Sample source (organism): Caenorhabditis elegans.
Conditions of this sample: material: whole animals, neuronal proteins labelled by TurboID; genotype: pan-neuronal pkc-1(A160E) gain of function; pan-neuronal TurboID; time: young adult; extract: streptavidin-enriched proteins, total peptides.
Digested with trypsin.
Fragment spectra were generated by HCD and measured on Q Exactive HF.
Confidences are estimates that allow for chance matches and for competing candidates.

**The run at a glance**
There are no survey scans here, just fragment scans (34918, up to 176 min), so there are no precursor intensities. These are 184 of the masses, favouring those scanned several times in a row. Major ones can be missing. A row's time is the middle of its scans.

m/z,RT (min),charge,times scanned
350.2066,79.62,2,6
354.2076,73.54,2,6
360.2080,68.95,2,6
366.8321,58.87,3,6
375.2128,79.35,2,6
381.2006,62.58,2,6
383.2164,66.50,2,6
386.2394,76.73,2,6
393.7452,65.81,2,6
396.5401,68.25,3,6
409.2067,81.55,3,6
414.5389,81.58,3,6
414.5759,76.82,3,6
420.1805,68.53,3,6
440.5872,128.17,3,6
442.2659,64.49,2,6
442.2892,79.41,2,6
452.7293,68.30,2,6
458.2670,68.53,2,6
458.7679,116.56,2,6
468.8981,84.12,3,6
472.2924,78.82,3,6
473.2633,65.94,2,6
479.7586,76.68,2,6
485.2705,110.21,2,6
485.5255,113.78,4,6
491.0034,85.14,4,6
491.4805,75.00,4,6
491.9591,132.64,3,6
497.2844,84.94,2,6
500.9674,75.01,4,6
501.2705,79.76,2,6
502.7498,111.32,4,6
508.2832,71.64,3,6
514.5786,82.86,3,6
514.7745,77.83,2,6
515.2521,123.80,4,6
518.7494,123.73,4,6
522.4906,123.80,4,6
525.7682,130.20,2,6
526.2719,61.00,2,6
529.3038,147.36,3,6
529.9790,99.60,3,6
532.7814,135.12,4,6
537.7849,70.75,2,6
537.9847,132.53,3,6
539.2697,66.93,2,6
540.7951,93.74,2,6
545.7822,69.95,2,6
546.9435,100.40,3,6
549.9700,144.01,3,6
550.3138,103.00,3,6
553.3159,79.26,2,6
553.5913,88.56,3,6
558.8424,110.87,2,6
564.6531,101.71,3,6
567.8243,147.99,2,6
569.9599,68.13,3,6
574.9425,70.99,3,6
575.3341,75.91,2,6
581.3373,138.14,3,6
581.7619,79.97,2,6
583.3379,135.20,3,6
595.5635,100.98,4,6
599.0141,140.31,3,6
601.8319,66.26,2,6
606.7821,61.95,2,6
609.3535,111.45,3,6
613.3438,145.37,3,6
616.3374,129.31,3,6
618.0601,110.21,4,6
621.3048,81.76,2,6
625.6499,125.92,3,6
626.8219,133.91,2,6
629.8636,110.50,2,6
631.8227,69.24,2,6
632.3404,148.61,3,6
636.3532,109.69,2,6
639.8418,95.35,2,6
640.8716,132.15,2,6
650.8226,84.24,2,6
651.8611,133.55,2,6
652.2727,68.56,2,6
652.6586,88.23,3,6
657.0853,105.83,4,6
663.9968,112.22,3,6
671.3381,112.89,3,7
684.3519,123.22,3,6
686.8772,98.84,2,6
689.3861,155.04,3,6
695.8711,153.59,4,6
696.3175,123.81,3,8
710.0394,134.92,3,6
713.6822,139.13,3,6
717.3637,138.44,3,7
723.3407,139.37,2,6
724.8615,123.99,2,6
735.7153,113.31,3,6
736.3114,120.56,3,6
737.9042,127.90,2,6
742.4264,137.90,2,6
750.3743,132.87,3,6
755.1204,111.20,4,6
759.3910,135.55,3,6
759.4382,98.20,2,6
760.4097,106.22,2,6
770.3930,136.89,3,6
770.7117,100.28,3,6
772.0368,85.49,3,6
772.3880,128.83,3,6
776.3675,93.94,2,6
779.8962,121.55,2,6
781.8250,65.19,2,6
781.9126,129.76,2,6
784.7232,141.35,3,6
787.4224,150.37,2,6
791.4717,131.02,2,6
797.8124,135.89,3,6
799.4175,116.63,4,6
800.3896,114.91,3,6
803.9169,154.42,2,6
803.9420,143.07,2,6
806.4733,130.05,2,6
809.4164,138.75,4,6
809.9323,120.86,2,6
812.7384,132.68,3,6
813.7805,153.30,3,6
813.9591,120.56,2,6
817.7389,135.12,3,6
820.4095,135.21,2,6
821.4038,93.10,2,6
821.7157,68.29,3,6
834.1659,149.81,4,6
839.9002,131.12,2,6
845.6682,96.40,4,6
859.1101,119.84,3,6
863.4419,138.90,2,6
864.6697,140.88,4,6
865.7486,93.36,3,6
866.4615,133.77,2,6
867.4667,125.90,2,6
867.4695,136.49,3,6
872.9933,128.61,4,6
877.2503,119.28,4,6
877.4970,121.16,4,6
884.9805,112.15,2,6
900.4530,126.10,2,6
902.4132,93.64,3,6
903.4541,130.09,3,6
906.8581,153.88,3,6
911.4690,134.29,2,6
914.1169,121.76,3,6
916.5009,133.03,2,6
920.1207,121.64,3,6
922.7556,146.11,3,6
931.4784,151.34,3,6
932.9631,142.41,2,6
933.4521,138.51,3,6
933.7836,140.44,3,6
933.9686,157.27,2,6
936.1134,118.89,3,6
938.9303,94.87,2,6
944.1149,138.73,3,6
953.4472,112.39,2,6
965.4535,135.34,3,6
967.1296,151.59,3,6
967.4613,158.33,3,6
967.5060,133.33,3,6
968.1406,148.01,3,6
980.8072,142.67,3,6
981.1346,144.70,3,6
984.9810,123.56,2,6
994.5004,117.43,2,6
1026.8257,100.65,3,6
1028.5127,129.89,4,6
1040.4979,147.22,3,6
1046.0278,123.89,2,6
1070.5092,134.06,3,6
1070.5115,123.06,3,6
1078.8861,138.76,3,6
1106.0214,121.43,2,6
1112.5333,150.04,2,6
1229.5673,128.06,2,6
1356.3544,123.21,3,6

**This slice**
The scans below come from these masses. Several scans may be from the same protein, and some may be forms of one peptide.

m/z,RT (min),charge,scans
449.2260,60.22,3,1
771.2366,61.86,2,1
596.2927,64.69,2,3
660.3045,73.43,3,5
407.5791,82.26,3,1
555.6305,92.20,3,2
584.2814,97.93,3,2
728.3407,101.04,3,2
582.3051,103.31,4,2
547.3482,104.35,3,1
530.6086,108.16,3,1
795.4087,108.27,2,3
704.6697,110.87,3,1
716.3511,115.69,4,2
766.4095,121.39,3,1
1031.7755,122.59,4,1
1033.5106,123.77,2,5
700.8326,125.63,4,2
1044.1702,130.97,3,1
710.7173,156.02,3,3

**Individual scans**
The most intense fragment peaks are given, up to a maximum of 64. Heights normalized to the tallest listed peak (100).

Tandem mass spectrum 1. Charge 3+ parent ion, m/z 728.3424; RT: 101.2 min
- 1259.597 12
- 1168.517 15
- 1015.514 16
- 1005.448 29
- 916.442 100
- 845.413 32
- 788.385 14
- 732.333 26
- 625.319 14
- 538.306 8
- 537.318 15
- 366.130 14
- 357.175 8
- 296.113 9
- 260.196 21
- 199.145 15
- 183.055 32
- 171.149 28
Shortlist:
1. KPYGDGNLC[Carbamidomethyl]YVGAYSYDLK | high, 90%
Protein: ET module (gfi-1, Q94246)
Marked peaks: 916.442 y(8) | 845.413 b(8) | 1005.448 b(9) | 732.333 b(7) | 260.196 y(2) | 1015.514 y(9) | 1168.517 b(10) | 625.319 y(5) | 366.130 internal SYD | 788.385 y(6)

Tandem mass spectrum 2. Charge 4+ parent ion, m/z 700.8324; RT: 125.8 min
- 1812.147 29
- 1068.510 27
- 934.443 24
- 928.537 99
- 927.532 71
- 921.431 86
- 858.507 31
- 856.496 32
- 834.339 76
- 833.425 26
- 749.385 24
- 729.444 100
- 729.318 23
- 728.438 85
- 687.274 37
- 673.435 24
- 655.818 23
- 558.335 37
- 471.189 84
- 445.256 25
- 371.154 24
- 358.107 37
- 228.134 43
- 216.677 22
Shortlist:
1. DAHDTFFVSDPAISTKFPEDYLER | high, 90%
Protein: phenylalanine--tRNA ligase (fars-1, Q9GYS8)
Marked peaks: 921.431 y(7) | 834.339 b(7) | 687.274 b(6) | 1068.510 y(8) | 833.425 y(14)^2+ | 934.443 y(16)^2+ | 371.154 internal SDPA | 749.385 y(12)^2+

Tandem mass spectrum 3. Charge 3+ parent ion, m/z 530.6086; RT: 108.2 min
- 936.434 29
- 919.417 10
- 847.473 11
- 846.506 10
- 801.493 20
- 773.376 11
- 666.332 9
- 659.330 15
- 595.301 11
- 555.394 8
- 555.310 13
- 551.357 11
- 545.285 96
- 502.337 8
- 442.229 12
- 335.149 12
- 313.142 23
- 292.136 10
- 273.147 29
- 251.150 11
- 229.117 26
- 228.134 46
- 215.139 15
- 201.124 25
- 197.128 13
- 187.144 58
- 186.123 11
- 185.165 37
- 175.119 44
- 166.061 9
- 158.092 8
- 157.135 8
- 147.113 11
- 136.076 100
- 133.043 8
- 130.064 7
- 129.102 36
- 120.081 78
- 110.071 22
Shortlist:
1. IDLNVVYNNPIC[Carbamidomethyl]R | very high, 99%
Protein: phenylalanine--tRNA ligase (fars-1, Q9GYS8)
Marked peaks: 136.076 imm. Y | 545.285 y(4) | 228.134 internal LN | 175.119 y(1) | 936.434 y(7) | 273.147 y(4)^2+ | 229.117 b(2) | 201.124 a(2) | 659.330 y(5) | 555.310 b(5) | 335.149 y(2) | 442.229 internal DLNV | 773.376 y(6) | 919.417 y(7)-NH3 | 133.043 imm. C(cam) | 158.092 y(1)-NH3

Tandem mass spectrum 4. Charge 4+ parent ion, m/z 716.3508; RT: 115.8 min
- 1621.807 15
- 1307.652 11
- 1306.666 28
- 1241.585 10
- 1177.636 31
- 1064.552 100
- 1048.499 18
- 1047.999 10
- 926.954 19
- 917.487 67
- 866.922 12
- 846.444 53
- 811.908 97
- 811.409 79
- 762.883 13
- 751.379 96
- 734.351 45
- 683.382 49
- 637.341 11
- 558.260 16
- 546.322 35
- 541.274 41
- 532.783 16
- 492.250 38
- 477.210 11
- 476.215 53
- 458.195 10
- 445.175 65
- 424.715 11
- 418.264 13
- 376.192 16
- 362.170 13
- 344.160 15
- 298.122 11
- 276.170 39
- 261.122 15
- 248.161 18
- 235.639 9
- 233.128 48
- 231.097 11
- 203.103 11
Shortlist:
1. FKPTYNPYTEPSMEIFAYHQGLTK | very high, 99%
Protein: phenylalanine--tRNA ligase (fars-1, Q9GYS8)
Marked peaks: 1064.552 y(9) | 811.908 y(14)^2+ isotope | 751.379 b(6) | 811.409 y(14)^2+ | 917.487 y(8) | 445.175 internal EPSM | 476.215 internal PTYN | 846.444 y(7) | 683.382 y(6) | 233.128 internal PY-CO | 734.351 b(6)-NH3 | 541.274 y(14)^3+ | 276.170 b(2) | 546.322 y(5) | 1177.636 y(10) | 1306.666 y(11) | 248.161 y(2) | 1048.499 y(18)-NH3^2+ isotope | 558.260 internal PSMEI | 376.192 b(6)^2+ | 532.783 y(9)^2+ | 344.160 internal PTY-H2O | 261.122 internal PY | 1621.807 y(14) | 418.264 y(4) | 362.170 internal PTY | 762.883 y(13)^2+ | 866.922 y(15)-H2O^2+ | 424.715 b(7)^2+ | 231.097 internal TE | 637.341 b(5) | 203.103 internal TE-CO | 1241.585 b(10) | 1047.999 y(18)-NH3^2+

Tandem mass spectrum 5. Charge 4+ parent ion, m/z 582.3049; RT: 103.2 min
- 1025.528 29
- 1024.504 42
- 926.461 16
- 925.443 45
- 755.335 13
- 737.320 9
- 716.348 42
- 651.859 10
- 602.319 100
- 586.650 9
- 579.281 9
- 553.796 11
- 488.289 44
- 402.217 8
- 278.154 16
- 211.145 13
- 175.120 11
Shortlist:
1. KYNFDSLGVVPSSGHLHPLMK | high, 90%
Protein: phenylalanine--tRNA ligase (fars-1, Q9GYS8)
Marked peaks: 602.319 y(11)^2+ | 925.443 b(8) | 488.289 y(4) | 1024.504 b(9) | 278.154 y(2) | 755.335 b(6) | 211.145 internal PL | 553.796 y(10)^2+ | 651.859 y(12)^2+ | 737.320 b(6)-H2O

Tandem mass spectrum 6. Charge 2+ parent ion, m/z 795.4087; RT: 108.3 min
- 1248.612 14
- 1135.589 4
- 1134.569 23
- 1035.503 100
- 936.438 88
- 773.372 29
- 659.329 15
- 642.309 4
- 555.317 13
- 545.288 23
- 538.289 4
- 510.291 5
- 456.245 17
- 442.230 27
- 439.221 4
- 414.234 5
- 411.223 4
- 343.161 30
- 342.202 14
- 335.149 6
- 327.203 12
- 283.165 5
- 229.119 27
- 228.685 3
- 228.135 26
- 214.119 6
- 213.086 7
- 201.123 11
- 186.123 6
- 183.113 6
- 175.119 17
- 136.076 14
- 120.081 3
The same neutral mass as scan 3, at another charge and at about the same time. Shared peaks include that scan's b(2), b(5), y(1), y(2), y(4), y(5), y(6) and y(7).
Shortlist:
1. IDLNVVYNNPIC[Carbamidomethyl]R | very high, 99%
Protein: phenylalanine--tRNA ligase (fars-1, Q9GYS8)
Marked peaks: 1035.503 y(8) | 936.438 y(7) | 343.161 internal DLN | 773.372 y(6) | 229.119 b(2) | 442.230 internal DLNV | 228.135 internal LN | 1134.569 y(9) | 545.288 y(4) | 456.245 b(4) | 175.119 y(1) | 659.329 y(5) | 342.202 b(3) | 1248.612 y(10) | 136.076 imm. Y | 555.317 b(5) | 327.203 internal LNV | 201.123 a(2) | 214.119 internal NV | 186.123 internal NV-CO | 335.149 y(2) | 642.309 y(5)-NH3 | 439.221 b(4)-NH3 | 538.289 b(5)-NH3

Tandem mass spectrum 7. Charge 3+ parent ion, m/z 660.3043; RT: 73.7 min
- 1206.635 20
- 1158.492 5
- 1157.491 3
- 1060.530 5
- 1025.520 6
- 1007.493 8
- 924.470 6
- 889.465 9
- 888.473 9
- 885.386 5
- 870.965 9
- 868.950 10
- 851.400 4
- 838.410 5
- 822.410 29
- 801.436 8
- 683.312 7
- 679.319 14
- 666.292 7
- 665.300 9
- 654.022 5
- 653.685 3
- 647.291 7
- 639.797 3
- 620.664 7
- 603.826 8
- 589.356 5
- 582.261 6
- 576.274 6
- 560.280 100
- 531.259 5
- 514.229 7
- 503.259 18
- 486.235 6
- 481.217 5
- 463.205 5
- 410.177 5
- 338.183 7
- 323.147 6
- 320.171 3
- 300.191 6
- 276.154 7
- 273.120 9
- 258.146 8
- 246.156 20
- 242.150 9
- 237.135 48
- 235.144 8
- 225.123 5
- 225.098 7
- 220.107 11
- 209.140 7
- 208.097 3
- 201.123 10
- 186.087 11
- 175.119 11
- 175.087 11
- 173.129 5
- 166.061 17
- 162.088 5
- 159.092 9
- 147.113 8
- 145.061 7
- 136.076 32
Shortlist: no confident match

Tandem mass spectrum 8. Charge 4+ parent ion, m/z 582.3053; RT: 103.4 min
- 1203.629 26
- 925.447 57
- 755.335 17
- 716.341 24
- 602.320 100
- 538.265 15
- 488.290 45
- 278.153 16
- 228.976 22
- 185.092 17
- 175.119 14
The same precursor as scan 5 and at about the same time. The peaks in common include that scan's b(6), b(8), y(2), y(4) and y(11)^2+.
Shortlist:
1. KYNFDSLGVVPSSGHLHPLMK | high, 90%
Protein: phenylalanine--tRNA ligase (fars-1, Q9GYS8)
Marked peaks: 602.320 y(11)^2+ | 925.447 b(8) | 488.290 y(4) | 1203.629 y(11) | 185.092 internal PS | 755.335 b(6) | 278.153 y(2)

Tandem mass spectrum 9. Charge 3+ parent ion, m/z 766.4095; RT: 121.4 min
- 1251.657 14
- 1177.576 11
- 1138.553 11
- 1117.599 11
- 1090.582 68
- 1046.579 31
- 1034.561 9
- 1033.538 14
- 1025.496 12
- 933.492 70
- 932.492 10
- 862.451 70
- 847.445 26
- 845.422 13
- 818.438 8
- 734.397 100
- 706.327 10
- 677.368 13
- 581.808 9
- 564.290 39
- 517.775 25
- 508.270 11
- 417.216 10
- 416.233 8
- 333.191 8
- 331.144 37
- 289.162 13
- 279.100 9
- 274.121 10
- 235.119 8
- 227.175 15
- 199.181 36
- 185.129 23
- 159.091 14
Shortlist:
1. IIPHATNANTFALAQGLFQNR | very high, 99%
Protein: DUF4919 domain-containing protein (C08F11.1, Q9U3Q9)
Marked peaks: 734.397 y(6) | 862.451 y(7) | 933.492 y(8) | 564.290 y(4) | 199.181 a(2) | 1046.579 y(9) | 185.129 internal AL | 227.175 b(2) | 1251.657 b(12) | 1033.538 b(10) | 289.162 y(2) | 845.422 y(7)-NH3 | 677.368 y(5) | 1117.599 y(10) | 508.270 b(10)-H2O^2+ | 417.216 y(3) | 932.492 b(9) | 581.808 b(11)-H2O^2+ | 818.438 b(8) | 235.119 internal PH

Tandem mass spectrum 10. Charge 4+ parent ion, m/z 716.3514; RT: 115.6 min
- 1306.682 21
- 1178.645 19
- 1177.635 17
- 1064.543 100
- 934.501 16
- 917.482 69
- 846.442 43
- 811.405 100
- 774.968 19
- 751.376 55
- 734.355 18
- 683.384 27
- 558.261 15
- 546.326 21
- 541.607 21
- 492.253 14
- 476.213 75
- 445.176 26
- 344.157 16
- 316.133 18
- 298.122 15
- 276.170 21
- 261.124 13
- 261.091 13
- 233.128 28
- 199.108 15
The same precursor as scan 4 and at about the same time. The peaks in common include that scan's y(5), y(6), y(7), y(8), y(9), y(10), y(11) and y(14)^2+.
Shortlist:
1. FKPTYNPYTEPSMEIFAYHQGLTK | high, 90%
Protein: phenylalanine--tRNA ligase (fars-1, Q9GYS8)
Marked peaks: 1064.543 y(9) | 811.405 y(14)^2+ | 476.213 internal PTYN | 917.482 y(8) | 751.376 b(6) | 846.442 y(7) | 233.128 internal PY-CO | 683.384 y(6) | 445.176 internal EPSM | 1306.682 y(11) | 276.170 b(2) | 546.326 y(5) | 1178.645 y(10) isotope | 316.133 internal PSM | 734.355 b(6)-NH3 | 1177.635 y(10) | 199.108 internal PT | 558.261 internal PSMEI | 298.122 internal PSM-H2O | 261.091 internal ME | 261.124 internal PY

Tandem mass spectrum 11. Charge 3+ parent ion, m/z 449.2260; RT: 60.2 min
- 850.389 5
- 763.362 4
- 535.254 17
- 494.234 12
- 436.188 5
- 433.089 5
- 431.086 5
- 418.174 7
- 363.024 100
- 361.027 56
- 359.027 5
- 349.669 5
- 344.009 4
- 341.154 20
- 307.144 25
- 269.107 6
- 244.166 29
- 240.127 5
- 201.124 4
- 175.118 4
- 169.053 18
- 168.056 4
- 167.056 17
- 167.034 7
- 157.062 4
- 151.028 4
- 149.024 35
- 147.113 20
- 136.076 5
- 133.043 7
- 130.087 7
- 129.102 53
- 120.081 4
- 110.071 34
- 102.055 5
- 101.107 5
Shortlist:
1. KVMHSDIVEC[Carbamidomethyl]K | very high, 99%
Protein: Nematode cuticle collagen N-terminal domain-containing protein (col-124, Q9NAR3)
Marked peaks: 129.102 y(1)-H2O | 110.071 imm. H | 307.144 y(2) | 341.154 b(6)-NH3^2+ | 147.113 y(1) | 535.254 y(4) | 494.234 y(8)^2+ | 133.043 imm. C(cam) | 418.174 y(3)-H2O | 130.087 y(1)-NH3 | 850.389 y(7) | 349.669 b(6)^2+ | 101.107 a(1) | 240.127 b(4)-NH3^2+ | 102.055 imm. E | 436.188 y(3) | 763.362 y(6)

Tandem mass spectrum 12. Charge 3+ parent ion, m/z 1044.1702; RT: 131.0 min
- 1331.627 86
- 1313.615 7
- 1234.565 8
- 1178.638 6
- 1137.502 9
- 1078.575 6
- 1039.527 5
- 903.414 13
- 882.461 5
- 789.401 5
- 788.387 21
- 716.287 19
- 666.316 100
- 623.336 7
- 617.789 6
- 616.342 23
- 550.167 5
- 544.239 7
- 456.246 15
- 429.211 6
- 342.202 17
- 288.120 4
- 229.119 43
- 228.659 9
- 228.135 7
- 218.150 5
Shortlist:
1. DILNPVETLTVSETSAEPPSFDGN[Deamidated]GINNAK | high, 85%
Protein: Eukaryotic translation initiation factor 3 subunit D (eif-3.D, P30642)
Marked peaks: 666.316 y(13)^2+ | 1331.627 y(13) | 229.119 b(2) | 616.342 y(6) | 788.387 y(8) | 342.202 b(3) | 456.246 b(4) | 903.414 y(9) | 1234.565 y(12) | 1313.615 y(13)-H2O | 544.239 internal PPSFD | 228.135 internal LN | 1078.575 b(10)-H2O | 1178.638 b(11)-NH3 | 617.789 y(12)^2+ | 429.211 y(4)-NH3 | 882.461 b(8) | 218.150 y(2) | 288.120 internal SAE

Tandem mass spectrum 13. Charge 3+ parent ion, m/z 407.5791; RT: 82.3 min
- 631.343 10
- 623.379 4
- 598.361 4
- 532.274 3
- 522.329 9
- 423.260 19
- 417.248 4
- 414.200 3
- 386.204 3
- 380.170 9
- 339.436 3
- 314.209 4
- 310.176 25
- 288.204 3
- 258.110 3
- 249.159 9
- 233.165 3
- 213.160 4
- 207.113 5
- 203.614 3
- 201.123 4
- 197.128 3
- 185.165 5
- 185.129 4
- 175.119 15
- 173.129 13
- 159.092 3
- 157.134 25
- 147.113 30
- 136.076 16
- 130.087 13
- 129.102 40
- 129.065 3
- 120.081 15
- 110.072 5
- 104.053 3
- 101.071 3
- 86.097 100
Shortlist:
1. QQ[Deamidated]KLVLLSYK | moderate, 80%
2. Q[Deamidated]QKLVLLSYK | very low, 20%
Protein: Mediator of RNA polymerase II transcription subunit 13 (let-19, Q93442)
Marked peaks (best match): 86.097 imm. L/I | 129.102 y(1)-H2O | 147.113 y(1) | 310.176 y(2) | 136.076 imm. Y | 173.129 internal LS-CO | 130.087 y(1)-NH3 | 185.165 internal LV-CO | 201.123 internal LS | 623.379 y(5) | 213.160 internal LV | 314.209 internal LLS | 598.361 b(5) | 101.071 a(1) | 258.110 b(2) | 386.204 b(3)

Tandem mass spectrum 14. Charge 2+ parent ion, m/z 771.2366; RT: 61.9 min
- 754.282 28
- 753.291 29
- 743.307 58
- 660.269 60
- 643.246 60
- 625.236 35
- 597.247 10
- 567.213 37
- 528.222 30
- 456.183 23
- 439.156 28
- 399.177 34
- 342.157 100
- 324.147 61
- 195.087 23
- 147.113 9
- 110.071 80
Shortlist: not identified

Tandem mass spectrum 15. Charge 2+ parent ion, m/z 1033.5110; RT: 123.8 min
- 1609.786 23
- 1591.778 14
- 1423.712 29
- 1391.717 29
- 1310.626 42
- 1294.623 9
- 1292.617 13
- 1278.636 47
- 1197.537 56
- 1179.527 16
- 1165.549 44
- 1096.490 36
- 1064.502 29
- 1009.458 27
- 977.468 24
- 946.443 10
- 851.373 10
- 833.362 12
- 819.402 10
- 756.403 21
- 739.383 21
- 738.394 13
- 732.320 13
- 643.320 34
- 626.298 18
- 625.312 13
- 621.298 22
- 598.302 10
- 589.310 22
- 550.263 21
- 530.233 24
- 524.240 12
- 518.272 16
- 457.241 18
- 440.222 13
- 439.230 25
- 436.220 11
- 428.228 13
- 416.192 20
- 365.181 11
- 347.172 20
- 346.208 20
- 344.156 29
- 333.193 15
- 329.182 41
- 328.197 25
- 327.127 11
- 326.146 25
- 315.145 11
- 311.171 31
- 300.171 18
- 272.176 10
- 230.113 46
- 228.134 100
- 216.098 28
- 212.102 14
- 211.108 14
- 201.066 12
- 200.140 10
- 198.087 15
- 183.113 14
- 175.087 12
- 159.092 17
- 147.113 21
Shortlist: no peptide assigned

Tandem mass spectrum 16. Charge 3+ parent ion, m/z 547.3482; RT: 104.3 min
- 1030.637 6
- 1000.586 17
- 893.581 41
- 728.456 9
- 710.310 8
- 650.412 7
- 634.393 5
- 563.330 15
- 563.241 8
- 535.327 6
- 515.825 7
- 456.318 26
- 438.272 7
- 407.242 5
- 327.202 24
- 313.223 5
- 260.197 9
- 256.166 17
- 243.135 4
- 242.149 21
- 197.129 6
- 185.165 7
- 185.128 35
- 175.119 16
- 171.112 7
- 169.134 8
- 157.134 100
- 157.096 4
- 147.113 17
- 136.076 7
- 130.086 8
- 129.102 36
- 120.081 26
Shortlist:
1. ALGVVAVHPVLQPVIK | very high, 99%
Protein: Low-density lipoprotein receptor-related protein (lrp-1, Q04833)
Marked peaks: 157.134 a(2) | 893.581 y(8) | 129.102 y(1)-H2O | 185.128 b(2) | 456.318 y(4) | 327.202 internal GVVA | 242.149 b(3) | 147.113 y(1) | 256.166 internal GVV | 260.197 y(2) | 728.456 y(14)^2+ | 130.086 y(1)-NH3 | 169.134 internal PV-CO | 171.112 internal LG | 650.412 y(12)^2+ | 515.825 y(9)^2+ | 438.272 internal PVLQ | 197.129 internal PV | 1030.637 y(9) | 535.327 internal PVLQP | 407.242 internal VAVH | 634.393 internal PVLQPV | 157.096 internal GV

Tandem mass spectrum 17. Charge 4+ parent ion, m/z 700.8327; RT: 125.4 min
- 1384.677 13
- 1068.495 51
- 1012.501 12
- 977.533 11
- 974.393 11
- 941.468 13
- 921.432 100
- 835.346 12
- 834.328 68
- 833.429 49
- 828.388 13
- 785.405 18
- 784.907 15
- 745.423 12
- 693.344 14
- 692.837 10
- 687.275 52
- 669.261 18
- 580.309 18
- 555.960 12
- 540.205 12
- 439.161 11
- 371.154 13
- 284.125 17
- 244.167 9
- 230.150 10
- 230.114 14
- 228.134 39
The same precursor as scan 2 and at about the same time. Recurring here: that scan's b(6), b(7), y(7), y(8) and y(14)^2+.
Shortlist:
1. DAHDTFFVSDPAISTKFPEDYLER | high, 90%
Protein: phenylalanine--tRNA ligase (fars-1, Q9GYS8)
Marked peaks: 921.432 y(7) | 834.328 b(7) | 687.275 b(6) | 1068.495 y(8) | 833.429 y(14)^2+ | 580.309 y(4) | 669.261 b(6)-H2O | 785.405 y(13)^2+ isotope | 284.125 internal DPA | 784.907 y(13)^2+ | 693.344 y(11)^2+ isotope | 1384.677 y(11) | 371.154 internal SDPA | 540.205 b(5) | 555.960 y(14)^3+ | 439.161 b(4) | 692.837 y(11)^2+ | 230.150 internal TK

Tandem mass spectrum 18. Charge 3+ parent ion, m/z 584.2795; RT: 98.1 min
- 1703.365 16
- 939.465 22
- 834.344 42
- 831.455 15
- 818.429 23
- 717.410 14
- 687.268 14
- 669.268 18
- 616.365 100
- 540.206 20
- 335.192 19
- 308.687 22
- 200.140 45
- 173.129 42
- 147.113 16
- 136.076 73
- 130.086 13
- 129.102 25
Against scan 2, the neutral mass is about 1049.48 Da lighter. Recurring here: scan 2's b(6) and b(7). Shifted by that mass, divided by the ion's charge: scan 2's y(14)^2+ to 308.687 (y(6)^2+ here).
Shortlist:
1. DAHDTFFVSDPAISTK | high, 90%
Protein: phenylalanine--tRNA ligase (fars-1, Q9GYS8)
Marked peaks: 616.365 y(6) | 834.344 b(7) | 129.102 y(1)-H2O | 818.429 y(8) | 308.687 y(6)^2+ | 540.206 b(5) | 335.192 y(3) | 669.268 b(6)-H2O | 147.113 y(1) | 687.268 b(6) | 130.086 y(1)-NH3

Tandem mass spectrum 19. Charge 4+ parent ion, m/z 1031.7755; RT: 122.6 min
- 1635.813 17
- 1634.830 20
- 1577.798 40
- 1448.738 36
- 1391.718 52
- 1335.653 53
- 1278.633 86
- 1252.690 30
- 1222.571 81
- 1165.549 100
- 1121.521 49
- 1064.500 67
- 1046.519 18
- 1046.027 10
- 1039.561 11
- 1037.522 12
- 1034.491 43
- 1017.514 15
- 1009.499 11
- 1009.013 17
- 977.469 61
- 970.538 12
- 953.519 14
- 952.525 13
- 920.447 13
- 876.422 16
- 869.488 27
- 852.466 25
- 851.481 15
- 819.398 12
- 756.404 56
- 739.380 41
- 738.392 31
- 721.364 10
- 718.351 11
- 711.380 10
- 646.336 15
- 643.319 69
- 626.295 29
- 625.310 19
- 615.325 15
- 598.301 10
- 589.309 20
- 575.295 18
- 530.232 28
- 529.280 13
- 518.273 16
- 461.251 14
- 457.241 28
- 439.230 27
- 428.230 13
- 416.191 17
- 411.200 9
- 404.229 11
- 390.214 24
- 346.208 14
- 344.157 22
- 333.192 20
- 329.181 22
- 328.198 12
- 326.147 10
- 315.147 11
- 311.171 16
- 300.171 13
Shortlist: none found

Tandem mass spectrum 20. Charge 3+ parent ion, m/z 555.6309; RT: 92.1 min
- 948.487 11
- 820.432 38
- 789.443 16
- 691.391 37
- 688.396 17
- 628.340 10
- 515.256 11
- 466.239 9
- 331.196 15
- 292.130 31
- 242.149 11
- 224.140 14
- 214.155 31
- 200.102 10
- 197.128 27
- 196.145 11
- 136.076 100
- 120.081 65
Shortlist:
1. QLYQLAQEGFRPSK | high, 90%
Protein: phenylalanine--tRNA ligase (fars-1, Q9GYS8)
Marked peaks: 136.076 imm. Y | 120.081 imm. F | 820.432 y(7) | 691.391 y(6) | 292.130 internal YQ | 214.155 a(2) | 331.196 y(3) | 224.140 b(2)-H2O | 515.256 b(4)-H2O | 948.487 y(8) | 242.149 b(2) | 628.340 b(5)-H2O | 200.102 internal AQ | 466.239 y(8)-NH3^2+

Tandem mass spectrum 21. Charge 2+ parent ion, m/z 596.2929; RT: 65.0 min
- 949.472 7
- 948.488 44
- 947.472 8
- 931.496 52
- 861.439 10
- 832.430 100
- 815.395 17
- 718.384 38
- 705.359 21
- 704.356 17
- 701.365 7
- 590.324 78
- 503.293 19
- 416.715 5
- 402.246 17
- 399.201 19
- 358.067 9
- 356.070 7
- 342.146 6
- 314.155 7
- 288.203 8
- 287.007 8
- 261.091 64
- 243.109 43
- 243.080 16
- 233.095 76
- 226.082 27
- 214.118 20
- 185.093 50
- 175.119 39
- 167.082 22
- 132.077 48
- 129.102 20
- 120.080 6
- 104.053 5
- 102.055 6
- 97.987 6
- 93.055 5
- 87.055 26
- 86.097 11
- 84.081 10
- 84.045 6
Shortlist:
1. EMVNQSTNLR | very high, 99%
Protein: Eukaryotic translation initiation factor 3 subunit D (eif-3.D, P30642)
Marked peaks: 832.430 y(7) | 590.324 y(5) | 233.095 a(2) | 261.091 b(2) | 931.496 y(8) | 243.109 internal NQ | 175.119 y(1) | 718.384 y(6) | 87.055 imm. N | 214.118 internal VN | 503.293 y(4) | 402.246 y(3) | 815.395 y(7)-NH3 | 243.080 b(2)-H2O | 86.097 imm. L/I | 288.203 y(2) | 701.365 y(6)-NH3 | 84.045 imm. E-H2O | 342.146 b(3)-H2O | 102.055 a(1) | 416.715 y(7)^2+ | 104.053 imm. M

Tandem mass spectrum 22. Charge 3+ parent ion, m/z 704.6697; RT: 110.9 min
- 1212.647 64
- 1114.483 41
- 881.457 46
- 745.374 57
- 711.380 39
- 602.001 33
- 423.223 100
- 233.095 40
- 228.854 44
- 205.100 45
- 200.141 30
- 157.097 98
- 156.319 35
Shortlist:
1. AFIHELSTVDSEC[Carbamidomethyl]SIFEK | low, 60%
Protein: A-to-I RNA editing regulator adr-1 (adr-1, Q9U3D6), if the peptide is right
Marked peaks: 423.223 y(3) | 881.457 b(8)-H2O | 1114.483 y(9) | 711.380 b(6)

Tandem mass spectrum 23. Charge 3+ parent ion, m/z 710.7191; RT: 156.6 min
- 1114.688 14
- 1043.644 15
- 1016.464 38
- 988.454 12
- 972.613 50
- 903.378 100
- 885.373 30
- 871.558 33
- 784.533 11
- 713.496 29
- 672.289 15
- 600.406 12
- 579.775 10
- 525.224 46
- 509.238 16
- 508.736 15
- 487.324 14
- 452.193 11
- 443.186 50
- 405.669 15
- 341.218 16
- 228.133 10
Shortlist:
1. HC[Carbamidomethyl]QVFSSGLAATSAIINLLK | very high, 99%
Protein: Putative cystathionine gamma-lyase 2 (cth-2, P55216)
Marked peaks: 903.378 b(8) | 972.613 y(9) | 443.186 b(8)-H2O^2+ | 525.224 b(4) | 1016.464 b(9) | 871.558 y(8) | 885.373 b(8)-H2O | 713.496 y(6) | 509.238 b(9)^2+ isotope | 341.218 internal IIN | 508.736 b(9)^2+ | 1043.644 y(10) | 672.289 b(5) | 487.324 y(4) | 1114.688 y(11) | 600.406 y(5) | 452.193 b(8)^2+ | 784.533 y(7) | 228.133 internal QV | 579.775 b(11)^2+

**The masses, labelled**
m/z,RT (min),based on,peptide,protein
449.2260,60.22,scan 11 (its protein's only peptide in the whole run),KVMHSDIVEC[Carbamidomethyl]K,col-124 (rests on one peptide)
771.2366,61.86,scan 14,not assigned,-
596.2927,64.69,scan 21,EMVNQSTNLR,eif-3.D
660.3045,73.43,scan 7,not assigned,-
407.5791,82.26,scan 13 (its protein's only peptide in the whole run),QQ[Deamidated]KLVLLSYK (site uncertain),let-19 (rests on one peptide)
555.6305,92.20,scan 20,QLYQLAQEGFRPSK,fars-1
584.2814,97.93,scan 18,DAHDTFFVSDPAISTK,fars-1
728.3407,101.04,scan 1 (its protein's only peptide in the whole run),KPYGDGNLC[Carbamidomethyl]YVGAYSYDLK,gfi-1 (rests on one peptide)
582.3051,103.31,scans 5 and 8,KYNFDSLGVVPSSGHLHPLMK,fars-1
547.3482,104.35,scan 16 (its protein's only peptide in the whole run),ALGVVAVHPVLQPVIK,lrp-1 (rests on one peptide)
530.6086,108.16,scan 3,IDLNVVYNNPIC[Carbamidomethyl]R,fars-1
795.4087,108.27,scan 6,IDLNVVYNNPIC[Carbamidomethyl]R,fars-1
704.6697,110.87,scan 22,AFIHELSTVDSEC[Carbamidomethyl]SIFEK (uncertain),"adr-1, if the peptide is right"
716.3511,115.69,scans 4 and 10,FKPTYNPYTEPSMEIFAYHQGLTK,fars-1
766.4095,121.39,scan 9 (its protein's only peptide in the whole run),IIPHATNANTFALAQGLFQNR,C08F11.1 (rests on one peptide)
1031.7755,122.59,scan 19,not assigned,-
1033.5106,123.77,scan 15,not assigned,-
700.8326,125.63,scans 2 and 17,DAHDTFFVSDPAISTKFPEDYLER,fars-1
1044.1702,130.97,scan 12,DILNPVETLTVSETSAEPPSFDGN[Deamidated]GINNAK,eif-3.D
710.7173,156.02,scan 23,HC[Carbamidomethyl]QVFSSGLAATSAIINLLK,cth-2

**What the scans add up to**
- Scans 2, 3, 4, 5, 6, 8, 10, 17, 18 and 20: 6 peptides of phenylalanine--tRNA ligase (fars-1, Q9GYS8). These scans cover residues 265-285, 328-351, 391-404, 460-483 and 537-549 of its 552 residues.
- Scans 12 and 21: 2 peptides of Eukaryotic translation initiation factor 3 subunit D (eif-3.D, P30642). These scans cover residues 124-133 and 305-334 of its 570 residues.